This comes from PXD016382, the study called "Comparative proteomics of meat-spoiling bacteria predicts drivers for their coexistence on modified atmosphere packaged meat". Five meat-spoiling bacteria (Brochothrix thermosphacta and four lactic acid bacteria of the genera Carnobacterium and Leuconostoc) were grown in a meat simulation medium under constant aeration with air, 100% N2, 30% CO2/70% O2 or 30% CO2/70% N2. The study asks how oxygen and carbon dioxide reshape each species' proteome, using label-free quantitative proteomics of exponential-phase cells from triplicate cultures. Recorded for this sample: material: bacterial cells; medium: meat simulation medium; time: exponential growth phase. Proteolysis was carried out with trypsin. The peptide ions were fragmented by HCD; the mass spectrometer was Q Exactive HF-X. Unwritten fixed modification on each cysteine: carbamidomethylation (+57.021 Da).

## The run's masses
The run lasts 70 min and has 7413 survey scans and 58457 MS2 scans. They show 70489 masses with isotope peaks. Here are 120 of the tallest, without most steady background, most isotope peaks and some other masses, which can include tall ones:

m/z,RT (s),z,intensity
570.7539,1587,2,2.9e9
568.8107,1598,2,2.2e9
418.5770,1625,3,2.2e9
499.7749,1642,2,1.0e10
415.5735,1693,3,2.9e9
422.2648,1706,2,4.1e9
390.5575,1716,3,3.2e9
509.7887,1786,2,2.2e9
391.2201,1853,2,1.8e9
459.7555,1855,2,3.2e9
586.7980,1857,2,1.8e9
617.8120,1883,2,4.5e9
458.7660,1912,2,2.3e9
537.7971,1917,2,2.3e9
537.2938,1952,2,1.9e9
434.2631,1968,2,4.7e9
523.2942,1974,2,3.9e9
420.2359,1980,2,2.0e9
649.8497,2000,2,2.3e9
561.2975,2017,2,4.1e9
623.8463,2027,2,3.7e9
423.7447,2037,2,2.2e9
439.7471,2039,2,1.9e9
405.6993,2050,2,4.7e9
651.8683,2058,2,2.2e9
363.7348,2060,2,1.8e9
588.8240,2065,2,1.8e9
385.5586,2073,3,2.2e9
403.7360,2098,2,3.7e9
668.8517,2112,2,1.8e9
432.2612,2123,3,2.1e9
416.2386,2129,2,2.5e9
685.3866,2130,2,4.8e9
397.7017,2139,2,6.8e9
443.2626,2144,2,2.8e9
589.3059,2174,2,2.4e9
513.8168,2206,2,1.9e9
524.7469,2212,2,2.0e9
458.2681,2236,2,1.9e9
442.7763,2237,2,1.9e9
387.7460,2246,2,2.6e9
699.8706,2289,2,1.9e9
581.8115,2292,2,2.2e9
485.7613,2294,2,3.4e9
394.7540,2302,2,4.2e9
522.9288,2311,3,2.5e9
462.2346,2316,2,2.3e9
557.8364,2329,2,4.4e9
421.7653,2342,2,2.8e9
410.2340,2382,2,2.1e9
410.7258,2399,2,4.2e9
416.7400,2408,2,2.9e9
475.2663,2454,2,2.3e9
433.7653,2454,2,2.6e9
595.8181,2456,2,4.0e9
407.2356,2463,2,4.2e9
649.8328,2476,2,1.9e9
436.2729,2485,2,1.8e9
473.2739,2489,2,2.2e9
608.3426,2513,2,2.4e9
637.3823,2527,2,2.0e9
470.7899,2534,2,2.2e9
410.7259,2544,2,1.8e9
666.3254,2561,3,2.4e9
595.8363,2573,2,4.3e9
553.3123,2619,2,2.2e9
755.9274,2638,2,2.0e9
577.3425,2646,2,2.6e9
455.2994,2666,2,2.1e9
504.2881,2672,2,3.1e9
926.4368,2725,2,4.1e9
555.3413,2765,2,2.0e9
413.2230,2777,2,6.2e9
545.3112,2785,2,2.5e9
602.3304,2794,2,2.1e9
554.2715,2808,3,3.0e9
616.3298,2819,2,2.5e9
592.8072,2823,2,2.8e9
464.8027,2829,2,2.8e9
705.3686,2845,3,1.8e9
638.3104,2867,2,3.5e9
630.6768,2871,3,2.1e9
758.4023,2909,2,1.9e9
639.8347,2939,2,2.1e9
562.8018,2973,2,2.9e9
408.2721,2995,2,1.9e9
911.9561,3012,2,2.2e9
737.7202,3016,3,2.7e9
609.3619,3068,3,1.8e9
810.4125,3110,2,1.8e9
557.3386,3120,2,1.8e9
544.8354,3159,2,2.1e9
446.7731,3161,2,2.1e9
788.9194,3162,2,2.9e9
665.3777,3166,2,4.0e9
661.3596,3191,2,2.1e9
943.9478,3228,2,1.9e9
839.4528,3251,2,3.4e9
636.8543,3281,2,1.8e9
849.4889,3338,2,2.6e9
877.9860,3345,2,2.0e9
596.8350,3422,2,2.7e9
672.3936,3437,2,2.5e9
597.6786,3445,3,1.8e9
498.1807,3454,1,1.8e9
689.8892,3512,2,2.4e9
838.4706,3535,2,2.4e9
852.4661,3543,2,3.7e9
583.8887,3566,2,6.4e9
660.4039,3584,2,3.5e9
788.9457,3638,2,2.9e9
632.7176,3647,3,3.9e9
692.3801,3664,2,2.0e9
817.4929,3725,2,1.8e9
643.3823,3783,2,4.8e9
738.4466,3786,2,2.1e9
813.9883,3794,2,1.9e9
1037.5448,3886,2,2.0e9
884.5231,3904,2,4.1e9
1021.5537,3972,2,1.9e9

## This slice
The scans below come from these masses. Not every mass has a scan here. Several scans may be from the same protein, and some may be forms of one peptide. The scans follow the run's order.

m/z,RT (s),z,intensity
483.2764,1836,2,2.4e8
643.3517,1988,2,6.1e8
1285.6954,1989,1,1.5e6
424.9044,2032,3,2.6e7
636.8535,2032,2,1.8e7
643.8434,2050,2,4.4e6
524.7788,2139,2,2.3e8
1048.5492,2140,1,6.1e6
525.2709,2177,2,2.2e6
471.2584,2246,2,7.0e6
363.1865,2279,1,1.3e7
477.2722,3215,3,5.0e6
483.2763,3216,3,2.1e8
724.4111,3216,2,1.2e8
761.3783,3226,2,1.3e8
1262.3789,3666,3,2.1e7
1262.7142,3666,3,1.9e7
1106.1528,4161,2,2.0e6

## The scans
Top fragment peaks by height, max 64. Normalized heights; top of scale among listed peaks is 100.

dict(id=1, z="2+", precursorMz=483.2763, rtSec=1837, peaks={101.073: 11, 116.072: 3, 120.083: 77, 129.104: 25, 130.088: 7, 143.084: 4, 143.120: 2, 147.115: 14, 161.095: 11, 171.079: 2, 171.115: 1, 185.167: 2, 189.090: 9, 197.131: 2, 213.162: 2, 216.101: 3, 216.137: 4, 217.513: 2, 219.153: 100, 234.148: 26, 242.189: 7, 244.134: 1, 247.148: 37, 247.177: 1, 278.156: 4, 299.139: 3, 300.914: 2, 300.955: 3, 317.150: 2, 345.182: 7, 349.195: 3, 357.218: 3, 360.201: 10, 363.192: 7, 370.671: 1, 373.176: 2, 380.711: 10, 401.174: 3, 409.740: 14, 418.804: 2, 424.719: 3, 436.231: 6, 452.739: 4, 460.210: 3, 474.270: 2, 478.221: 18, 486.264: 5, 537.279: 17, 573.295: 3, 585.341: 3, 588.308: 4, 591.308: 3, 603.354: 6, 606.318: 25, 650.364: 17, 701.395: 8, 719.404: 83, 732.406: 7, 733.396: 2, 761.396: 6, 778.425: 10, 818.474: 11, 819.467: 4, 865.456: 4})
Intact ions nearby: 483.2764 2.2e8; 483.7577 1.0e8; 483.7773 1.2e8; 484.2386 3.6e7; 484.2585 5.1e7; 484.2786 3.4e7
Fragment assignments: {"147.115": "y1", "234.148": "y2", "363.192": "y3", "478.221": "y4", "606.318": "y5", "719.404": "y6", "818.474": "y7", "409.740": "y7(2+)", "247.148": "b2", "603.354": "b5", "732.406": "b6", "129.104": "y1-H2O", "130.088": "y1-NH3", "216.137": "y2-H2O", "345.182": "y3-H2O", "460.210": "y4-H2O", "588.308": "y5-H2O", "701.395": "y6-H2O", "219.153": "a2", "474.270": "prec-H2O(2+)", "185.167": "internal VL-CO", "213.162": "internal VL", "242.189": "internal LK", "244.134": "internal KD", "357.218": "internal LKD", "373.176": "internal KDE", "486.264": "internal LKDE", "120.083": "immonium F"}
Ranking:
1. FVLKDESK	0.99
Protein: PTS beta-glucoside transporter subunit EIIBCA (CNY62_04810, A0A1D2LFM2)

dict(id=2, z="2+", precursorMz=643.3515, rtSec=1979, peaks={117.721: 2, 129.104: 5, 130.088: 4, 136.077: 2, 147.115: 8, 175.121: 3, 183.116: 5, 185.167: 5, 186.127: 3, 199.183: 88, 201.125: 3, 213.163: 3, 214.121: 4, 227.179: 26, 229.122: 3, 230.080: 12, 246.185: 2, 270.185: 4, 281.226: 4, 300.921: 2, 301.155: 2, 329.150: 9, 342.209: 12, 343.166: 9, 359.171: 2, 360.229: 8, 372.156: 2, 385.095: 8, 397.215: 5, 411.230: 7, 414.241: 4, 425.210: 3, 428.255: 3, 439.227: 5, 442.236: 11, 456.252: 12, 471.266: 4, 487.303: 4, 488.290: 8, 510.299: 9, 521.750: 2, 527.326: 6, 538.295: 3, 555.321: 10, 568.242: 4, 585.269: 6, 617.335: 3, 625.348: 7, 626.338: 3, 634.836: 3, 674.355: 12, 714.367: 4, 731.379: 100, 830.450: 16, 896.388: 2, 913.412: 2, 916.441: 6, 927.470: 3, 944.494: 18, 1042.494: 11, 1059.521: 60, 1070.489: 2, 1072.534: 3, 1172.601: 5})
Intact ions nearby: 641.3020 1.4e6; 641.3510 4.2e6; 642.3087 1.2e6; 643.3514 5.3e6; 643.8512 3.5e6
Fragment assignments: {"147.115": "y1", "246.185": "y2", "360.229": "y3", "488.290": "y4", "617.335": "y5", "674.355": "y6", "731.379": "y7", "830.450": "y8", "944.494": "y9", "1059.521": "y10", "1172.601": "y11", "227.179": "b2", "342.209": "b3", "456.252": "b4", "555.321": "b5", "129.104": "y1-H2O", "130.088": "y1-NH3", "471.266": "y4-NH3", "927.470": "y9-NH3", "1042.494": "y10-NH3", "521.750": "y10-NH3(2+)", "439.227": "b4-NH3", "538.295": "b5-NH3", "199.183": "a2", "428.255": "a4", "527.326": "a5", "634.836": "prec-NH3(2+)", "186.127": "internal NV-CO", "201.125": "internal ID-CO", "214.121": "internal NV", "229.122": "internal ID", "230.080": "internal DN", "329.150": "internal DNV", "343.166": "internal IDN", "372.156": "internal EQN", "442.236": "internal IDNV"}
Ranking:
1. IIDNVGGEQNVK	0.99
Protein: PTS beta-glucoside transporter subunit EIIBCA (CNY62_04810, A0A1D2LFM2)

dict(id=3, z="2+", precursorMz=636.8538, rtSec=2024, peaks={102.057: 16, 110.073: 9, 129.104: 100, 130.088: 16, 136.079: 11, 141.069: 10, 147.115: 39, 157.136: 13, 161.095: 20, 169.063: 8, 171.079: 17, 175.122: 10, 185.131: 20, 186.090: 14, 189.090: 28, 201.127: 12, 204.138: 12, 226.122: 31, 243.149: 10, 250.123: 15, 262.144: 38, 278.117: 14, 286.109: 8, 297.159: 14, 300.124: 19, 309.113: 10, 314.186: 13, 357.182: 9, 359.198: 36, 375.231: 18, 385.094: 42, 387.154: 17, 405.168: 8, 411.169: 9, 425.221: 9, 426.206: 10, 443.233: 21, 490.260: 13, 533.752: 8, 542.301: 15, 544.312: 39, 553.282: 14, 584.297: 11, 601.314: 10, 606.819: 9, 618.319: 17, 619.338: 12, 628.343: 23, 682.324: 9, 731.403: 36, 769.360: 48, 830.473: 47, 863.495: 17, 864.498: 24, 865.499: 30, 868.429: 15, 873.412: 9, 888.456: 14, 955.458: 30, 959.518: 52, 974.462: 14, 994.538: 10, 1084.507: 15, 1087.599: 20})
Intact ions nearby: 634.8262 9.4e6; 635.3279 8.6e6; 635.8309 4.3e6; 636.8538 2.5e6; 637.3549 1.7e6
Fragment assignments: {"147.115": "y1", "262.144": "y2", "375.231": "y3", "490.260": "y4", "618.319": "y5", "731.403": "y6", "830.473": "y7", "959.518": "y8", "544.312": "y9(2+)", "186.090": "b2", "314.186": "b3", "443.233": "b4", "542.301": "b5", "129.104": "y1-H2O", "130.088": "y1-NH3", "169.063": "b2-NH3", "297.159": "b3-NH3", "425.221": "b4-H2O", "426.206": "b4-NH3", "994.538": "b9-NH3", "628.343": "prec-NH3(2+)", "357.182": "internal LQD", "102.057": "immonium E"}
Ranking:
1. ANKEVLQDIDK	0.99
Protein: PTS beta-glucoside transporter subunit EIIBCA (CNY62_04810, A0A1D2LFM2)

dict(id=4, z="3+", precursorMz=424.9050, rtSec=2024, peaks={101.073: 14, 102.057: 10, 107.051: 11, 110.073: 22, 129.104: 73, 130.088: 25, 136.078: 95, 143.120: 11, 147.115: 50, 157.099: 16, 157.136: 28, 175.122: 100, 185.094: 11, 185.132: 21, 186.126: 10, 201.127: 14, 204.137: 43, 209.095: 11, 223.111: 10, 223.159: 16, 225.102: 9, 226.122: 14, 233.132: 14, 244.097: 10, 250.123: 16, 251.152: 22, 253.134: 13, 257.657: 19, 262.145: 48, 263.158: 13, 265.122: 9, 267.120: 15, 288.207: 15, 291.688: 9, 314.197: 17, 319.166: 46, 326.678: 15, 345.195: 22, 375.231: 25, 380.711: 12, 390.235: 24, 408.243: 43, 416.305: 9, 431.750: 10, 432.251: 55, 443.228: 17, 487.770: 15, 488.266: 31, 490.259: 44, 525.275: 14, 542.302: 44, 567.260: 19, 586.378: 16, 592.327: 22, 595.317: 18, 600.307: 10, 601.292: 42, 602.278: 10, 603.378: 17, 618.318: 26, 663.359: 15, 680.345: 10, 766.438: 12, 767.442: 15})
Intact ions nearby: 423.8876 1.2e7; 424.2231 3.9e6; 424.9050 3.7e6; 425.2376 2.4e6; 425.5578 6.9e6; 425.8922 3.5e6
Same neutral mass as scan 3, in a different charge state and at about the same time. Shared peaks include that scan's b4, b5, y1, y2, y3, y4 and y5.
Fragment assignments: {"147.115": "y1", "262.145": "y2", "375.231": "y3", "490.259": "y4", "618.318": "y5", "443.228": "b4", "542.302": "b5", "129.104": "y1-H2O", "130.088": "y1-NH3", "600.307": "y5-H2O", "601.292": "y5-NH3", "592.327": "y10-H2O(2+)", "525.275": "b5-NH3", "101.073": "immonium Q", "102.057": "immonium E"}
Ranking:
1. ANKEVLQDIDK	0.99
Protein: PTS beta-glucoside transporter subunit EIIBCA (CNY62_04810, A0A1D2LFM2)

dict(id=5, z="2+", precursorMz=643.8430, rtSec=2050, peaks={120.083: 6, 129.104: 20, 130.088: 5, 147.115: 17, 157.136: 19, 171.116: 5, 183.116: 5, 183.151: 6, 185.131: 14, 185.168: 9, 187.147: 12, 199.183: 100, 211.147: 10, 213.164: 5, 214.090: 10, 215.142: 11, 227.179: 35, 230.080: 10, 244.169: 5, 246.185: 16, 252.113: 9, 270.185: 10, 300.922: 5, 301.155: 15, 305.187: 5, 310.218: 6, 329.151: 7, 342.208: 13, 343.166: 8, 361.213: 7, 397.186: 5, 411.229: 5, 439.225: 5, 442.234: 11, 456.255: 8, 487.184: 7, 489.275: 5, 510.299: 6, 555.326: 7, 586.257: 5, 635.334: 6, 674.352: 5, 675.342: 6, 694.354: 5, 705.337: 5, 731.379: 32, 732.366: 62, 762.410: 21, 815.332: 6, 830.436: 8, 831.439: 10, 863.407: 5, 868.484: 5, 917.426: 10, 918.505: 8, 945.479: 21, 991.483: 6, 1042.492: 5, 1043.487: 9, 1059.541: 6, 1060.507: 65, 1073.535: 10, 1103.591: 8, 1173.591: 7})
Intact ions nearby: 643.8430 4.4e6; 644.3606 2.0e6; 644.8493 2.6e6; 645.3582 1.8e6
Relative to scan 2, the neutral mass is about 0.98 Da heavier. Recurring here: scan 2's b2, b3, b4, b5, y1 and y2. Shifted by that mass: that scan's y3 to 361.213, y4 to 489.275, y6 to 675.342, y7 to 732.366, y8 to 831.439.
Fragment assignments: {"147.115": "y1", "246.185": "y2", "361.213": "y3", "489.275": "y4", "675.342": "y6", "732.366": "y7", "831.439": "y8", "945.479": "y9", "1060.507": "y10", "1173.591": "y11", "227.179": "b2", "342.208": "b3", "456.255": "b4", "555.326": "b5", "129.104": "y1-H2O", "130.088": "y1-NH3", "1042.492": "y10-H2O", "1043.487": "y10-NH3", "439.225": "b4-NH3", "199.183": "a2", "635.334": "prec-NH3(2+)", "230.080": "internal DN", "329.151": "internal DNV", "343.166": "internal IDN", "442.234": "internal IDNV"}
Ranking:
1. IIDNVGGEQN[Deamidated]VK	0.98
Protein: PTS beta-glucoside transporter subunit EIIBCA (CNY62_04810, A0A1D2LFM2)

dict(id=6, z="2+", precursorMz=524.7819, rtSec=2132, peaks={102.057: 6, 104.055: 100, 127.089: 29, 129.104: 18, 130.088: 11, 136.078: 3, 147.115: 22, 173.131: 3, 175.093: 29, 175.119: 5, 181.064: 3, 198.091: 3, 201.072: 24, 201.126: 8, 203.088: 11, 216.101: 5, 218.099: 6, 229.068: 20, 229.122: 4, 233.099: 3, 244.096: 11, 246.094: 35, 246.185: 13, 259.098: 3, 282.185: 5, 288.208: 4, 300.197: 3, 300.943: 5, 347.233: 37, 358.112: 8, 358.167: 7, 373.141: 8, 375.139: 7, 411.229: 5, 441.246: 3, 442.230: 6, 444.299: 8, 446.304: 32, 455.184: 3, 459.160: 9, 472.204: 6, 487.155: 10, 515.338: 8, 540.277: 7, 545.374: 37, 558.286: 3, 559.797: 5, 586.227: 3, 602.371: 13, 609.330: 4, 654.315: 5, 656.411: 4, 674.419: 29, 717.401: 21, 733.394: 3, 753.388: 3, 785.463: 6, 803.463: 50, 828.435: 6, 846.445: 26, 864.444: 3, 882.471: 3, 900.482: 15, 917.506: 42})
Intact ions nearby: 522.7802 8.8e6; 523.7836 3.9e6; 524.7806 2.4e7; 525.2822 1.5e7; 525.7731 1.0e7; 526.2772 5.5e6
Fragment assignments: {"147.115": "y1", "246.185": "y2", "347.233": "y3", "446.304": "y4", "545.374": "y5", "674.419": "y6", "803.463": "y7", "917.506": "y8", "246.094": "b2", "375.139": "b3", "129.104": "y1-H2O", "130.088": "y1-NH3", "656.411": "y6-H2O", "900.482": "y8-NH3", "229.068": "b2-NH3", "358.112": "b3-NH3", "487.155": "b4-NH3", "586.227": "b5-NH3", "218.099": "a2", "173.131": "internal VT-CO", "201.126": "internal VT", "216.101": "internal NE-CO", "229.122": "internal EV", "244.096": "internal NE", "259.098": "internal EE", "282.185": "internal VVT-H2O", "300.197": "internal VVT", "358.167": "internal EEV", "373.141": "internal NEE", "102.057": "immonium E", "104.055": "immonium M"}
Ranking:
1. MNEEVVTVK	0.90
Protein: PTS beta-glucoside transporter subunit EIIBCA (CNY62_04810, A0A1D2LFM2)

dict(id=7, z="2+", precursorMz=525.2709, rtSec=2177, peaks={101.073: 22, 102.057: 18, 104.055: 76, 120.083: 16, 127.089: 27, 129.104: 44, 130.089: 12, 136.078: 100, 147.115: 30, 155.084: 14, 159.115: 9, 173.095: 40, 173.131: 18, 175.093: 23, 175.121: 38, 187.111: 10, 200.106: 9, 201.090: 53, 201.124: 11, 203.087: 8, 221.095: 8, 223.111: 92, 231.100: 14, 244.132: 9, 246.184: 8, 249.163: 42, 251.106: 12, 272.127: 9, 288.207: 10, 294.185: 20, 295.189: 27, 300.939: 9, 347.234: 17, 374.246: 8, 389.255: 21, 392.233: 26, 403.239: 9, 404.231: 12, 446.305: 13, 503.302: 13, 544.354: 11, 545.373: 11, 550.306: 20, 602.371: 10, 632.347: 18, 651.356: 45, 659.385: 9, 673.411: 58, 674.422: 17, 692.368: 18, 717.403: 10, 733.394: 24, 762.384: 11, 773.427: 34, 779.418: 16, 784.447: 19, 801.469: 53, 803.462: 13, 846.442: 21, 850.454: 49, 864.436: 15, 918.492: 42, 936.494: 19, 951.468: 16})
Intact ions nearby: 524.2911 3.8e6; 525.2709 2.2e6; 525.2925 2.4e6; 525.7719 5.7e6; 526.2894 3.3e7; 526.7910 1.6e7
Compared with scan 6, the neutral mass is about 0.98 Da heavier. The peaks in common include that scan's y1, y2, y3, y4, y5, y6 and y7. Moved by the same mass: that scan's y8 to 918.492.
Fragment assignments: {"147.115": "y1", "246.184": "y2", "347.234": "y3", "446.305": "y4", "545.373": "y5", "674.422": "y6", "803.462": "y7", "918.492": "y8", "129.104": "y1-H2O", "130.089": "y1-NH3", "102.057": "immonium E", "104.055": "immonium M"}
Ranking:
1. MN[Deamidated]EEVVTVK	0.90
Protein: PTS beta-glucoside transporter subunit EIIBCA (CNY62_04810, A0A1D2LFM2)

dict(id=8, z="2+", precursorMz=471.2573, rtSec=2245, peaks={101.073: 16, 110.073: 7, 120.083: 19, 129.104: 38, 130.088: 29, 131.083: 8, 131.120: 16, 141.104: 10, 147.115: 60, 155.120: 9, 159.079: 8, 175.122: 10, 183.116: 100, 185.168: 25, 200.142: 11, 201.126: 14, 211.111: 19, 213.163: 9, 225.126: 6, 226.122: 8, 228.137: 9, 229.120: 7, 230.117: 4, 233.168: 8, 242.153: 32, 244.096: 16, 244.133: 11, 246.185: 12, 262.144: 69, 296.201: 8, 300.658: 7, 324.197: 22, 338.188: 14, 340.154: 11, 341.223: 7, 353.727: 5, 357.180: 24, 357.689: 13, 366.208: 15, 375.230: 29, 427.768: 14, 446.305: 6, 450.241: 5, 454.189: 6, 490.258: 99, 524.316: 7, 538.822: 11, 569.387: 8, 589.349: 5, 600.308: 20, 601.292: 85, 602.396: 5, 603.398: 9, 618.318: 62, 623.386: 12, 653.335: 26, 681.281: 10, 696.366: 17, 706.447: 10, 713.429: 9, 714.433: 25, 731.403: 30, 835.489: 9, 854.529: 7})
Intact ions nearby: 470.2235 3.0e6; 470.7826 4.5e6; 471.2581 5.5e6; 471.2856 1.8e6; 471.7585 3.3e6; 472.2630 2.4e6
Against scan 3, the neutral mass is about 331.19 Da lighter. Shared peaks include scan 3's y1, y2, y3, y4, y5 and y6. Moved by the same mass: that scan's b5 to 211.111 (b2 here).
Fragment assignments: {"147.115": "y1", "262.144": "y2", "375.230": "y3", "490.258": "y4", "618.318": "y5", "731.403": "y6", "366.208": "y6(2+)", "211.111": "b2", "324.197": "b3", "129.104": "y1-H2O", "130.088": "y1-NH3", "244.133": "y2-H2O", "600.308": "y5-H2O", "601.292": "y5-NH3", "300.658": "y5-H2O(2+)", "357.689": "y6-NH3(2+)", "183.116": "a2", "296.201": "a3", "185.168": "internal VL-CO", "201.126": "internal DI-CO", "213.163": "internal VL", "229.120": "internal DI", "242.153": "internal LQ", "244.096": "internal QD", "341.223": "internal VLQ", "357.180": "internal LQD", "101.073": "immonium Q"}
Ranking:
1. [Glu->pyro-Glu]-EVLQDIDK	0.75
Protein: PTS beta-glucoside transporter subunit EIIBCA (CNY62_04810, A0A1D2LFM2), if the peptide is right

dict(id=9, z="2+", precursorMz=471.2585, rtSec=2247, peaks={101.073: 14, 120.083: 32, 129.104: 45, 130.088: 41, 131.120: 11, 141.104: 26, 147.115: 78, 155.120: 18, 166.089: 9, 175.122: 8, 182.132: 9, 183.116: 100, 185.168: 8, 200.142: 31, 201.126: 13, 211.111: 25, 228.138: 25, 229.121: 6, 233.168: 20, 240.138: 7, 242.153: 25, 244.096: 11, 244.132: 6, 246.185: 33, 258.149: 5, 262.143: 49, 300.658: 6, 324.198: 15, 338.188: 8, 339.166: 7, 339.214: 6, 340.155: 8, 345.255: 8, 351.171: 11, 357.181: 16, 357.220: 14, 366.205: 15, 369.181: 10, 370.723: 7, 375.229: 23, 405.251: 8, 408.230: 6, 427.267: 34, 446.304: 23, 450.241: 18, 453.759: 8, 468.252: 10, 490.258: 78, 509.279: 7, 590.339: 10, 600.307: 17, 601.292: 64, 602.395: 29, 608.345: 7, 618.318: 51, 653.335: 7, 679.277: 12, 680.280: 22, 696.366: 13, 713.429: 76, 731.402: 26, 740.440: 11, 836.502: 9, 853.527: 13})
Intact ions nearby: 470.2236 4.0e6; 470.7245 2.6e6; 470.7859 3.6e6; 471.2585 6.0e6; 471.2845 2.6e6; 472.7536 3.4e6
Compared with scan 3, the neutral mass is about 331.19 Da lighter. The peaks in common include that scan's y1, y2, y3, y4, y5 and y6. Shifted by that mass: that scan's b5 to 211.111 (b2 here).
Fragment assignments: {"147.115": "y1", "262.143": "y2", "375.229": "y3", "490.258": "y4", "618.318": "y5", "731.402": "y6", "366.205": "y6(2+)", "211.111": "b2", "324.198": "b3", "129.104": "y1-H2O", "130.088": "y1-NH3", "244.132": "y2-H2O", "357.220": "y3-H2O", "600.307": "y5-H2O", "601.292": "y5-NH3", "300.658": "y5-H2O(2+)", "183.116": "a2", "201.126": "internal DI-CO", "229.121": "internal DI", "242.153": "internal LQ", "244.096": "internal QD", "357.181": "internal LQD", "101.073": "immonium Q"}
Ranking:
1. [Glu->pyro-Glu]-EVLQDIDK	0.75
Protein: PTS beta-glucoside transporter subunit EIIBCA (CNY62_04810, A0A1D2LFM2), if the peptide is right

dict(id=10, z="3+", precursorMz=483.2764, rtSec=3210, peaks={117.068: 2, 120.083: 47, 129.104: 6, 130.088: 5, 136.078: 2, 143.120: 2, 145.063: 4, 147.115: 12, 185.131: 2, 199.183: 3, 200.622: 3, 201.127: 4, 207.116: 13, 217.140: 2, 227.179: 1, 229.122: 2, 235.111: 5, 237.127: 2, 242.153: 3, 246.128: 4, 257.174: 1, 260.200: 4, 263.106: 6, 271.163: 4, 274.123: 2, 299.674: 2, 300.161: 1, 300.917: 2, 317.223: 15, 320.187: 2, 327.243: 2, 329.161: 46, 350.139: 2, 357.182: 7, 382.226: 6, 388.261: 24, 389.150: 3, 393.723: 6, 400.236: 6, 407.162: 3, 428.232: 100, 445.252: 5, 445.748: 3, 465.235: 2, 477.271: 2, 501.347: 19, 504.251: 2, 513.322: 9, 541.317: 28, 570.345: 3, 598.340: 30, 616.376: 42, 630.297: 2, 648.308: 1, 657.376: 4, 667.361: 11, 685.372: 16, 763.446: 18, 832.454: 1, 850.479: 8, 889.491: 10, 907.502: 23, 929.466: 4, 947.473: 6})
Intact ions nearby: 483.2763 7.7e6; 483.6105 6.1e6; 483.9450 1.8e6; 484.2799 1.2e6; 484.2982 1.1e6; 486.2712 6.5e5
Fragment assignments: {"147.115": "y1", "260.200": "y2", "317.223": "y3", "388.261": "y4", "501.347": "y5", "616.376": "y6", "763.446": "y7", "382.226": "y7(2+)", "850.479": "y8", "907.502": "y9", "329.161": "b3", "428.232": "b4", "541.317": "b5", "271.163": "b5(2+)", "598.340": "b6", "299.674": "b6(2+)", "685.372": "b7", "947.473": "b9", "129.104": "y1-H2O", "130.088": "y1-NH3", "889.491": "y9-H2O", "445.252": "y9-H2O(2+)", "667.361": "b7-H2O", "929.466": "b9-H2O", "465.235": "b9-H2O(2+)", "400.236": "a4", "513.322": "a5", "570.345": "a6", "657.376": "a7", "477.271": "prec-H2O(3+)", "117.068": "internal GS-CO", "145.063": "internal GS", "185.131": "internal IA", "201.127": "internal DI-CO", "207.116": "internal SF-CO", "229.122": "internal DI", "235.111": "internal SF", "242.153": "internal IAG", "263.106": "internal FD", "300.161": "internal DIA", "350.139": "internal SFD", "357.182": "internal DIAG", "407.162": "internal GSFD", "120.083": "immonium F"}
Ranking:
1. RGDVLGSFDIAGIK	0.99
Protein: PTS beta-glucoside transporter subunit EIIBCA (CNY62_04810, A0A1D2LFM2)

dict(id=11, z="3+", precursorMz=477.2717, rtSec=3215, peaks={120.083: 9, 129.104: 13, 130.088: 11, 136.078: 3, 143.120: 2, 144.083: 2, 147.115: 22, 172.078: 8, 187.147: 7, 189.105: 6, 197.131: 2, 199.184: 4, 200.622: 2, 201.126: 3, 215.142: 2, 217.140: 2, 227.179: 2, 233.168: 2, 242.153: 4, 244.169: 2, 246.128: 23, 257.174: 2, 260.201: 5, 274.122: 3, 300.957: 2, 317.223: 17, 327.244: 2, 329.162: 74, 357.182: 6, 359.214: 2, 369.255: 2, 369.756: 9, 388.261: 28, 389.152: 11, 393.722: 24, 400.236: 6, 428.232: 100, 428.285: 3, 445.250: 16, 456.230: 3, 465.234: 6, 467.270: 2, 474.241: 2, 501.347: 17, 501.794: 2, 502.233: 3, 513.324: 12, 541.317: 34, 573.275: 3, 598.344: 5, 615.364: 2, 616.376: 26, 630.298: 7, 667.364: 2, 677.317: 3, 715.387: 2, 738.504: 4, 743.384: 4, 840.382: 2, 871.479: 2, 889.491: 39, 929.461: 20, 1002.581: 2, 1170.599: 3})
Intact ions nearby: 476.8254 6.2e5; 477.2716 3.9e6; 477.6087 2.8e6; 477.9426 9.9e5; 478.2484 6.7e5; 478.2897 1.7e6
Compared with scan 10, this peptide measures about 18.01 Da lighter. Shared peaks include scan 10's b5, b6, y1, y2, y3, y4, y5 and y6. Moved by the same mass: that scan's b7 to 667.364, b9 to 929.461, y9 to 889.491.
Fragment assignments: {"147.115": "y1", "260.201": "y2", "317.223": "y3", "388.261": "y4", "501.347": "y5", "616.376": "y6", "889.491": "y9", "445.250": "y9(2+)", "1002.581": "y10", "501.794": "y10(2+)", "329.162": "b3", "428.232": "b4", "541.317": "b5", "598.344": "b6", "667.364": "b7", "929.461": "b9", "465.234": "b9(2+)", "1170.599": "b12", "129.104": "y1-H2O", "130.088": "y1-NH3", "871.479": "y9-H2O", "456.230": "b9-H2O(2+)", "400.236": "a4", "513.324": "a5", "242.153": "internal IAG", "274.122": "internal GS[Dehydrated]F", "357.182": "internal DIAG", "389.152": "internal GS[Dehydrated]FD", "120.083": "immonium F"}
Ranking:
1. RGDVLGS[Dehydrated]FDIAGIK	0.85
Protein: PTS beta-glucoside transporter subunit EIIBCA (CNY62_04810, A0A1D2LFM2)

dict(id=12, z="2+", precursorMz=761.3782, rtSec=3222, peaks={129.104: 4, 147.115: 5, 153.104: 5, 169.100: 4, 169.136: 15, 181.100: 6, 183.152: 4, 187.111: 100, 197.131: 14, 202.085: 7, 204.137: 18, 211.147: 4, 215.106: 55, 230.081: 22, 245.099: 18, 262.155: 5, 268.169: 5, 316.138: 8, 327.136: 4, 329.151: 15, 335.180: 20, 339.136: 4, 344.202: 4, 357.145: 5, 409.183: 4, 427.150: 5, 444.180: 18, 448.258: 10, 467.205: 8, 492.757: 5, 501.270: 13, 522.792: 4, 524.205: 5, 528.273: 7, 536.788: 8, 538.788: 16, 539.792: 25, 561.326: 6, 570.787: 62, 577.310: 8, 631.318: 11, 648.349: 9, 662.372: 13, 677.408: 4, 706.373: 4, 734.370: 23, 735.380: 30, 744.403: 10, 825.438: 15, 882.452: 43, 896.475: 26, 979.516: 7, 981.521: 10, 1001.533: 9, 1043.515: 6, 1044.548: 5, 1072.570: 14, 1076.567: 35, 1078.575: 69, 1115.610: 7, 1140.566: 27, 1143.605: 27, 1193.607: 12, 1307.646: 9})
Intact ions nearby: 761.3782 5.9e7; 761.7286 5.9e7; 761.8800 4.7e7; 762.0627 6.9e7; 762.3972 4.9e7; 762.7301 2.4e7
Fragment assignments: {"147.115": "y1", "204.137": "y2", "335.180": "y3", "577.310": "y5", "648.349": "y6", "735.380": "y7", "882.452": "y8", "981.521": "y9", "1078.575": "y10", "539.792": "y10(2+)", "1193.607": "y11", "1307.646": "y12", "215.106": "b2", "329.151": "b3", "444.180": "b4", "129.104": "y1-H2O", "631.318": "y6-NH3", "427.150": "b4-NH3", "524.205": "b5-NH3", "187.111": "a2", "169.136": "internal PV-CO", "197.131": "internal PV", "202.085": "internal ND-CO", "230.081": "internal ND", "327.136": "internal NDP", "344.202": "internal PVF"}
Ranking:
1. DVNDPVFSAEIMGK	0.99
Protein: PTS beta-glucoside transporter subunit EIIBCA (CNY62_04810, A0A1D2LFM2)
Looks chimeric with: ANSGHPGLPLGAAPM[Oxidation]AYTLWSR, charge 3, m/z 761.73; its peaks: y2 262.155, b5 467.205, y4 561.326, y5 662.372, b8 734.370, y6 825.438, y7 896.475, b11 1001.533, y8 1043.515, b12 1072.570, y9 1140.566, b13 1143.605

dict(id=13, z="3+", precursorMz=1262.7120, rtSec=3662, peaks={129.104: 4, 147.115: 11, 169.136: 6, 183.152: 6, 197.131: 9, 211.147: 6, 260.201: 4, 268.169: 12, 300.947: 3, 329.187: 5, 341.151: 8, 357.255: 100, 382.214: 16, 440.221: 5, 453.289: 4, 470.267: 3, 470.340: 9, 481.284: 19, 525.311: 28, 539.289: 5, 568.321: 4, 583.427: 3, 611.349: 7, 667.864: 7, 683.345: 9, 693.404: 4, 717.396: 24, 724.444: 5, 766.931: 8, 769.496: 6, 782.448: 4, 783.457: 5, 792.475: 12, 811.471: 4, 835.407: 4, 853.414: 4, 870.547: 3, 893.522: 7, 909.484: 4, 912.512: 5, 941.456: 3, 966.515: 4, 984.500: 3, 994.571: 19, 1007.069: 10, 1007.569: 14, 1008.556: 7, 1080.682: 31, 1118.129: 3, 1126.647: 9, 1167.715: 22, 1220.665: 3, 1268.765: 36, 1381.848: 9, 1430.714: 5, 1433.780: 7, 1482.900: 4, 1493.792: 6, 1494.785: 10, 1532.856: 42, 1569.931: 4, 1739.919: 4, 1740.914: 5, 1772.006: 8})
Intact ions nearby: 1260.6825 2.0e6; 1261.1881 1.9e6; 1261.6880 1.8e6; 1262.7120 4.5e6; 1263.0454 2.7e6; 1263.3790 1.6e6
Fragment assignments: {"147.115": "y1", "260.201": "y2", "357.255": "y3", "470.340": "y4", "583.427": "y5", "769.496": "y7", "870.547": "y8", "1080.682": "y10", "1167.715": "y11", "1268.765": "y12", "1381.848": "y13", "1482.900": "y14", "1569.931": "y15", "1772.006": "y17", "1126.647": "y22(2+)", "329.187": "b3", "525.311": "b5", "693.404": "b7", "792.475": "b8", "893.522": "b9", "994.571": "b10", "1220.665": "b12", "667.864": "b13(2+)", "1433.780": "b14", "717.396": "b14(2+)", "1532.856": "b15", "766.931": "b15(2+)", "1007.069": "b20(2+)", "129.104": "y1-H2O", "1118.129": "y22-NH3(2+)", "169.136": "internal PV-CO", "183.152": "internal PL-CO", "197.131": "internal PV", "211.147": "internal PL", "268.169": "internal VPA", "341.151": "internal PEN", "382.214": "internal PVAN", "440.221": "internal PENV", "470.267": "internal PAVTT", "481.284": "internal PVANV", "539.289": "internal PENVV", "568.321": "internal PVANVS", "611.349": "internal PLTGEL", "1007.569": "b20(2+) iso1"}
Ranking:
1. KAEPVPAVTTPENVVPVANVSDSTITSPLTGELIPLK with an M+2 precursor	0.98
Protein: PTS beta-glucoside transporter subunit EIIBCA (CNY62_04810, A0A1D2LFM2)

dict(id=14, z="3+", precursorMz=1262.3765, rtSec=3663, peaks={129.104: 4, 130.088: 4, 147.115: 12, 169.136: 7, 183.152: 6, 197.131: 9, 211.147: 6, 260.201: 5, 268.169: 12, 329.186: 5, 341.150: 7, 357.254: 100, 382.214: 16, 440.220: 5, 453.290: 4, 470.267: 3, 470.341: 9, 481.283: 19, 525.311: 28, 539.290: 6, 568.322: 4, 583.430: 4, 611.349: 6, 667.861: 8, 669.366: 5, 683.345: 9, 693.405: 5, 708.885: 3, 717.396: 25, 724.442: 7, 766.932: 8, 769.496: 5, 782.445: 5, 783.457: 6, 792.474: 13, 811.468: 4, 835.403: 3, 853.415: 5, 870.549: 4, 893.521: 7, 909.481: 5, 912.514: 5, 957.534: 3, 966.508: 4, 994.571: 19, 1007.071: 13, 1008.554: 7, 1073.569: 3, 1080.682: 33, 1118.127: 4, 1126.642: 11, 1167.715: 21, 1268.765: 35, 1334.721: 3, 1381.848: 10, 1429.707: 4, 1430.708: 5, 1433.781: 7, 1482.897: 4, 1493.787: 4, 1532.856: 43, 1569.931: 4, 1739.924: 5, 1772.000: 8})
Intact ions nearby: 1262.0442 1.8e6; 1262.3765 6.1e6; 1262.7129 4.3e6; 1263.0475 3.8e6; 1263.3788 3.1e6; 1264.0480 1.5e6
Fragment assignments: {"147.115": "y1", "260.201": "y2", "357.254": "y3", "470.341": "y4", "583.430": "y5", "769.496": "y7", "870.549": "y8", "1080.682": "y10", "1167.715": "y11", "1268.765": "y12", "1381.848": "y13", "1482.897": "y14", "1569.931": "y15", "1772.000": "y17", "1126.642": "y22(2+)", "329.186": "b3", "525.311": "b5", "693.405": "b7", "792.474": "b8", "893.521": "b9", "994.571": "b10", "1334.721": "b13", "667.861": "b13(2+)", "1433.781": "b14", "717.396": "b14(2+)", "1532.856": "b15", "766.932": "b15(2+)", "957.534": "b19(2+)", "1007.071": "b20(2+)", "129.104": "y1-H2O", "130.088": "y1-NH3", "1118.127": "y22-NH3(2+)", "708.885": "b14-NH3(2+)", "169.136": "internal PV-CO", "183.152": "internal PL-CO", "197.131": "internal PV", "211.147": "internal PL", "268.169": "internal VPA", "341.150": "internal PEN", "382.214": "internal PVAN", "440.220": "internal PENV", "470.267": "internal PAVTT", "481.283": "internal PVANV", "539.290": "internal PENVV", "611.349": "internal PLTGEL"}
Ranking:
1. KAEPVPAVTTPENVVPVANVSDSTITSPLTGELIPLK with an M+1 precursor	0.99
Protein: PTS beta-glucoside transporter subunit EIIBCA (CNY62_04810, A0A1D2LFM2)

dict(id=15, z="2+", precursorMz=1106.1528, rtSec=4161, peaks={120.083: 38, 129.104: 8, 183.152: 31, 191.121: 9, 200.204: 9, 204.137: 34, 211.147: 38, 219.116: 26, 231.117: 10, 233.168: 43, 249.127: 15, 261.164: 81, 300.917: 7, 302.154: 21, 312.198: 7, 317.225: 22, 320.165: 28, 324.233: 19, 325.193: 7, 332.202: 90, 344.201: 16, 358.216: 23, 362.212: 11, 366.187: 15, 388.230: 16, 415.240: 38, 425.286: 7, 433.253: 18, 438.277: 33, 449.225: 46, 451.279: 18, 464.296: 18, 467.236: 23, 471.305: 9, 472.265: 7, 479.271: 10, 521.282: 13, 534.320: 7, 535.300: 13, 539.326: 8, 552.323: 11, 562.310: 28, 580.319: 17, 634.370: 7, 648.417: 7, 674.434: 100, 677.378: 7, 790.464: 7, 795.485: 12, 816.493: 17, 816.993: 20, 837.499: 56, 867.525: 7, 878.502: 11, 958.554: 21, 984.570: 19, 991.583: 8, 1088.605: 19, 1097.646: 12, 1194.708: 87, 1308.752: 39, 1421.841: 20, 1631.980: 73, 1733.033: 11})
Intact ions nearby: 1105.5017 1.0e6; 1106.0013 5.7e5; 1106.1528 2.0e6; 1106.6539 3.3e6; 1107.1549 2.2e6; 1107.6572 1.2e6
Fragment assignments: {"204.137": "y2", "317.225": "y3", "464.296": "y4", "674.434": "y6", "837.499": "y7", "984.570": "y8", "1097.646": "y9", "1194.708": "y10", "1308.752": "y11", "1421.841": "y12", "1631.980": "y14", "816.493": "y14(2+)", "1733.033": "y15", "261.164": "b2", "332.202": "b3", "479.271": "b4", "580.319": "b5", "677.378": "b6", "790.464": "b7", "129.104": "y1-H2O", "562.310": "b5-H2O", "233.168": "a2", "451.279": "a4", "552.323": "a5", "183.152": "internal PI-CO", "191.121": "internal FA-CO", "211.147": "internal PI", "219.116": "internal FA", "231.117": "internal FT-H2O", "249.127": "internal FT", "302.154": "internal AFT-H2O", "312.198": "internal TPI", "320.165": "internal AFT", "324.233": "internal PIL", "325.193": "internal LNP", "358.216": "internal PLF", "366.187": "internal FAF", "438.277": "internal PILN", "467.236": "internal FAFT", "471.305": "internal PLFI", "472.265": "internal NPLF", "521.282": "internal PLFY", "648.417": "internal PILNPL", "120.083": "immonium F", "816.993": "y14(2+) iso1"}
Ranking:
1. IFAFTPILNPLFYPLFIGK	0.99
Protein: PTS beta-glucoside transporter subunit EIIBCA (CNY62_04810, A0A1D2LFM2)

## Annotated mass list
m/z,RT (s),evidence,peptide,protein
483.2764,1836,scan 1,FVLKDESK,PTS beta-glucoside transporter subunit EIIBCA (A0A1D2LFM2)
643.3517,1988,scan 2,IIDNVGGEQNVK,PTS beta-glucoside transporter subunit EIIBCA (A0A1D2LFM2)
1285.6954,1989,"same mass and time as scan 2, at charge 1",IIDNVGGEQNVK,PTS beta-glucoside transporter subunit EIIBCA (A0A1D2LFM2)
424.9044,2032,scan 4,ANKEVLQDIDK,PTS beta-glucoside transporter subunit EIIBCA (A0A1D2LFM2)
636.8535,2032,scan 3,ANKEVLQDIDK,PTS beta-glucoside transporter subunit EIIBCA (A0A1D2LFM2)
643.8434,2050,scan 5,IIDNVGGEQN[Deamidated]VK,PTS beta-glucoside transporter subunit EIIBCA (A0A1D2LFM2)
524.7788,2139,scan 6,MNEEVVTVK,PTS beta-glucoside transporter subunit EIIBCA (A0A1D2LFM2)
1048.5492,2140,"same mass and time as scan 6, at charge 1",MNEEVVTVK,PTS beta-glucoside transporter subunit EIIBCA (A0A1D2LFM2)
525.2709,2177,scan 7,MN[Deamidated]EEVVTVK,PTS beta-glucoside transporter subunit EIIBCA (A0A1D2LFM2)
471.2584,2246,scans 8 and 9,[Glu->pyro-Glu]-EVLQDIDK (uncertain),"PTS beta-glucoside transporter subunit EIIBCA (A0A1D2LFM2), if the peptide is right"
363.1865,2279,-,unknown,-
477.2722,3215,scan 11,RGDVLGS[Dehydrated]FDIAGIK,PTS beta-glucoside transporter subunit EIIBCA (A0A1D2LFM2)
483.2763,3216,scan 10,RGDVLGSFDIAGIK,PTS beta-glucoside transporter subunit EIIBCA (A0A1D2LFM2)
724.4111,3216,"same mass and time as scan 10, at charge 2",RGDVLGSFDIAGIK,PTS beta-glucoside transporter subunit EIIBCA (A0A1D2LFM2)
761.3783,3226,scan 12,DVNDPVFSAEIMGK,PTS beta-glucoside transporter subunit EIIBCA (A0A1D2LFM2)
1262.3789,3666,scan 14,KAEPVPAVTTPENVVPVANVSDSTITSPLTGELIPLK with an M+1 precursor,PTS beta-glucoside transporter subunit EIIBCA (A0A1D2LFM2)
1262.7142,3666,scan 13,KAEPVPAVTTPENVVPVANVSDSTITSPLTGELIPLK with an M+2 precursor,PTS beta-glucoside transporter subunit EIIBCA (A0A1D2LFM2)
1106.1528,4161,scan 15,IFAFTPILNPLFYPLFIGK,PTS beta-glucoside transporter subunit EIIBCA (A0A1D2LFM2)

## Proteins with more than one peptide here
- Scans 1, 2, 3, 4, 5, 6, 7, 10, 11, 12, 13, 14 and 15: 8 peptides of PTS beta-glucoside transporter subunit EIIBCA (CNY62_04810, A0A1D2LFM2). These scans cover residues 12-23, 34-52, 402-420, 452-502, 569-582 and 614-622 of its 622 residues. Scans 8 and 9 may belong here too.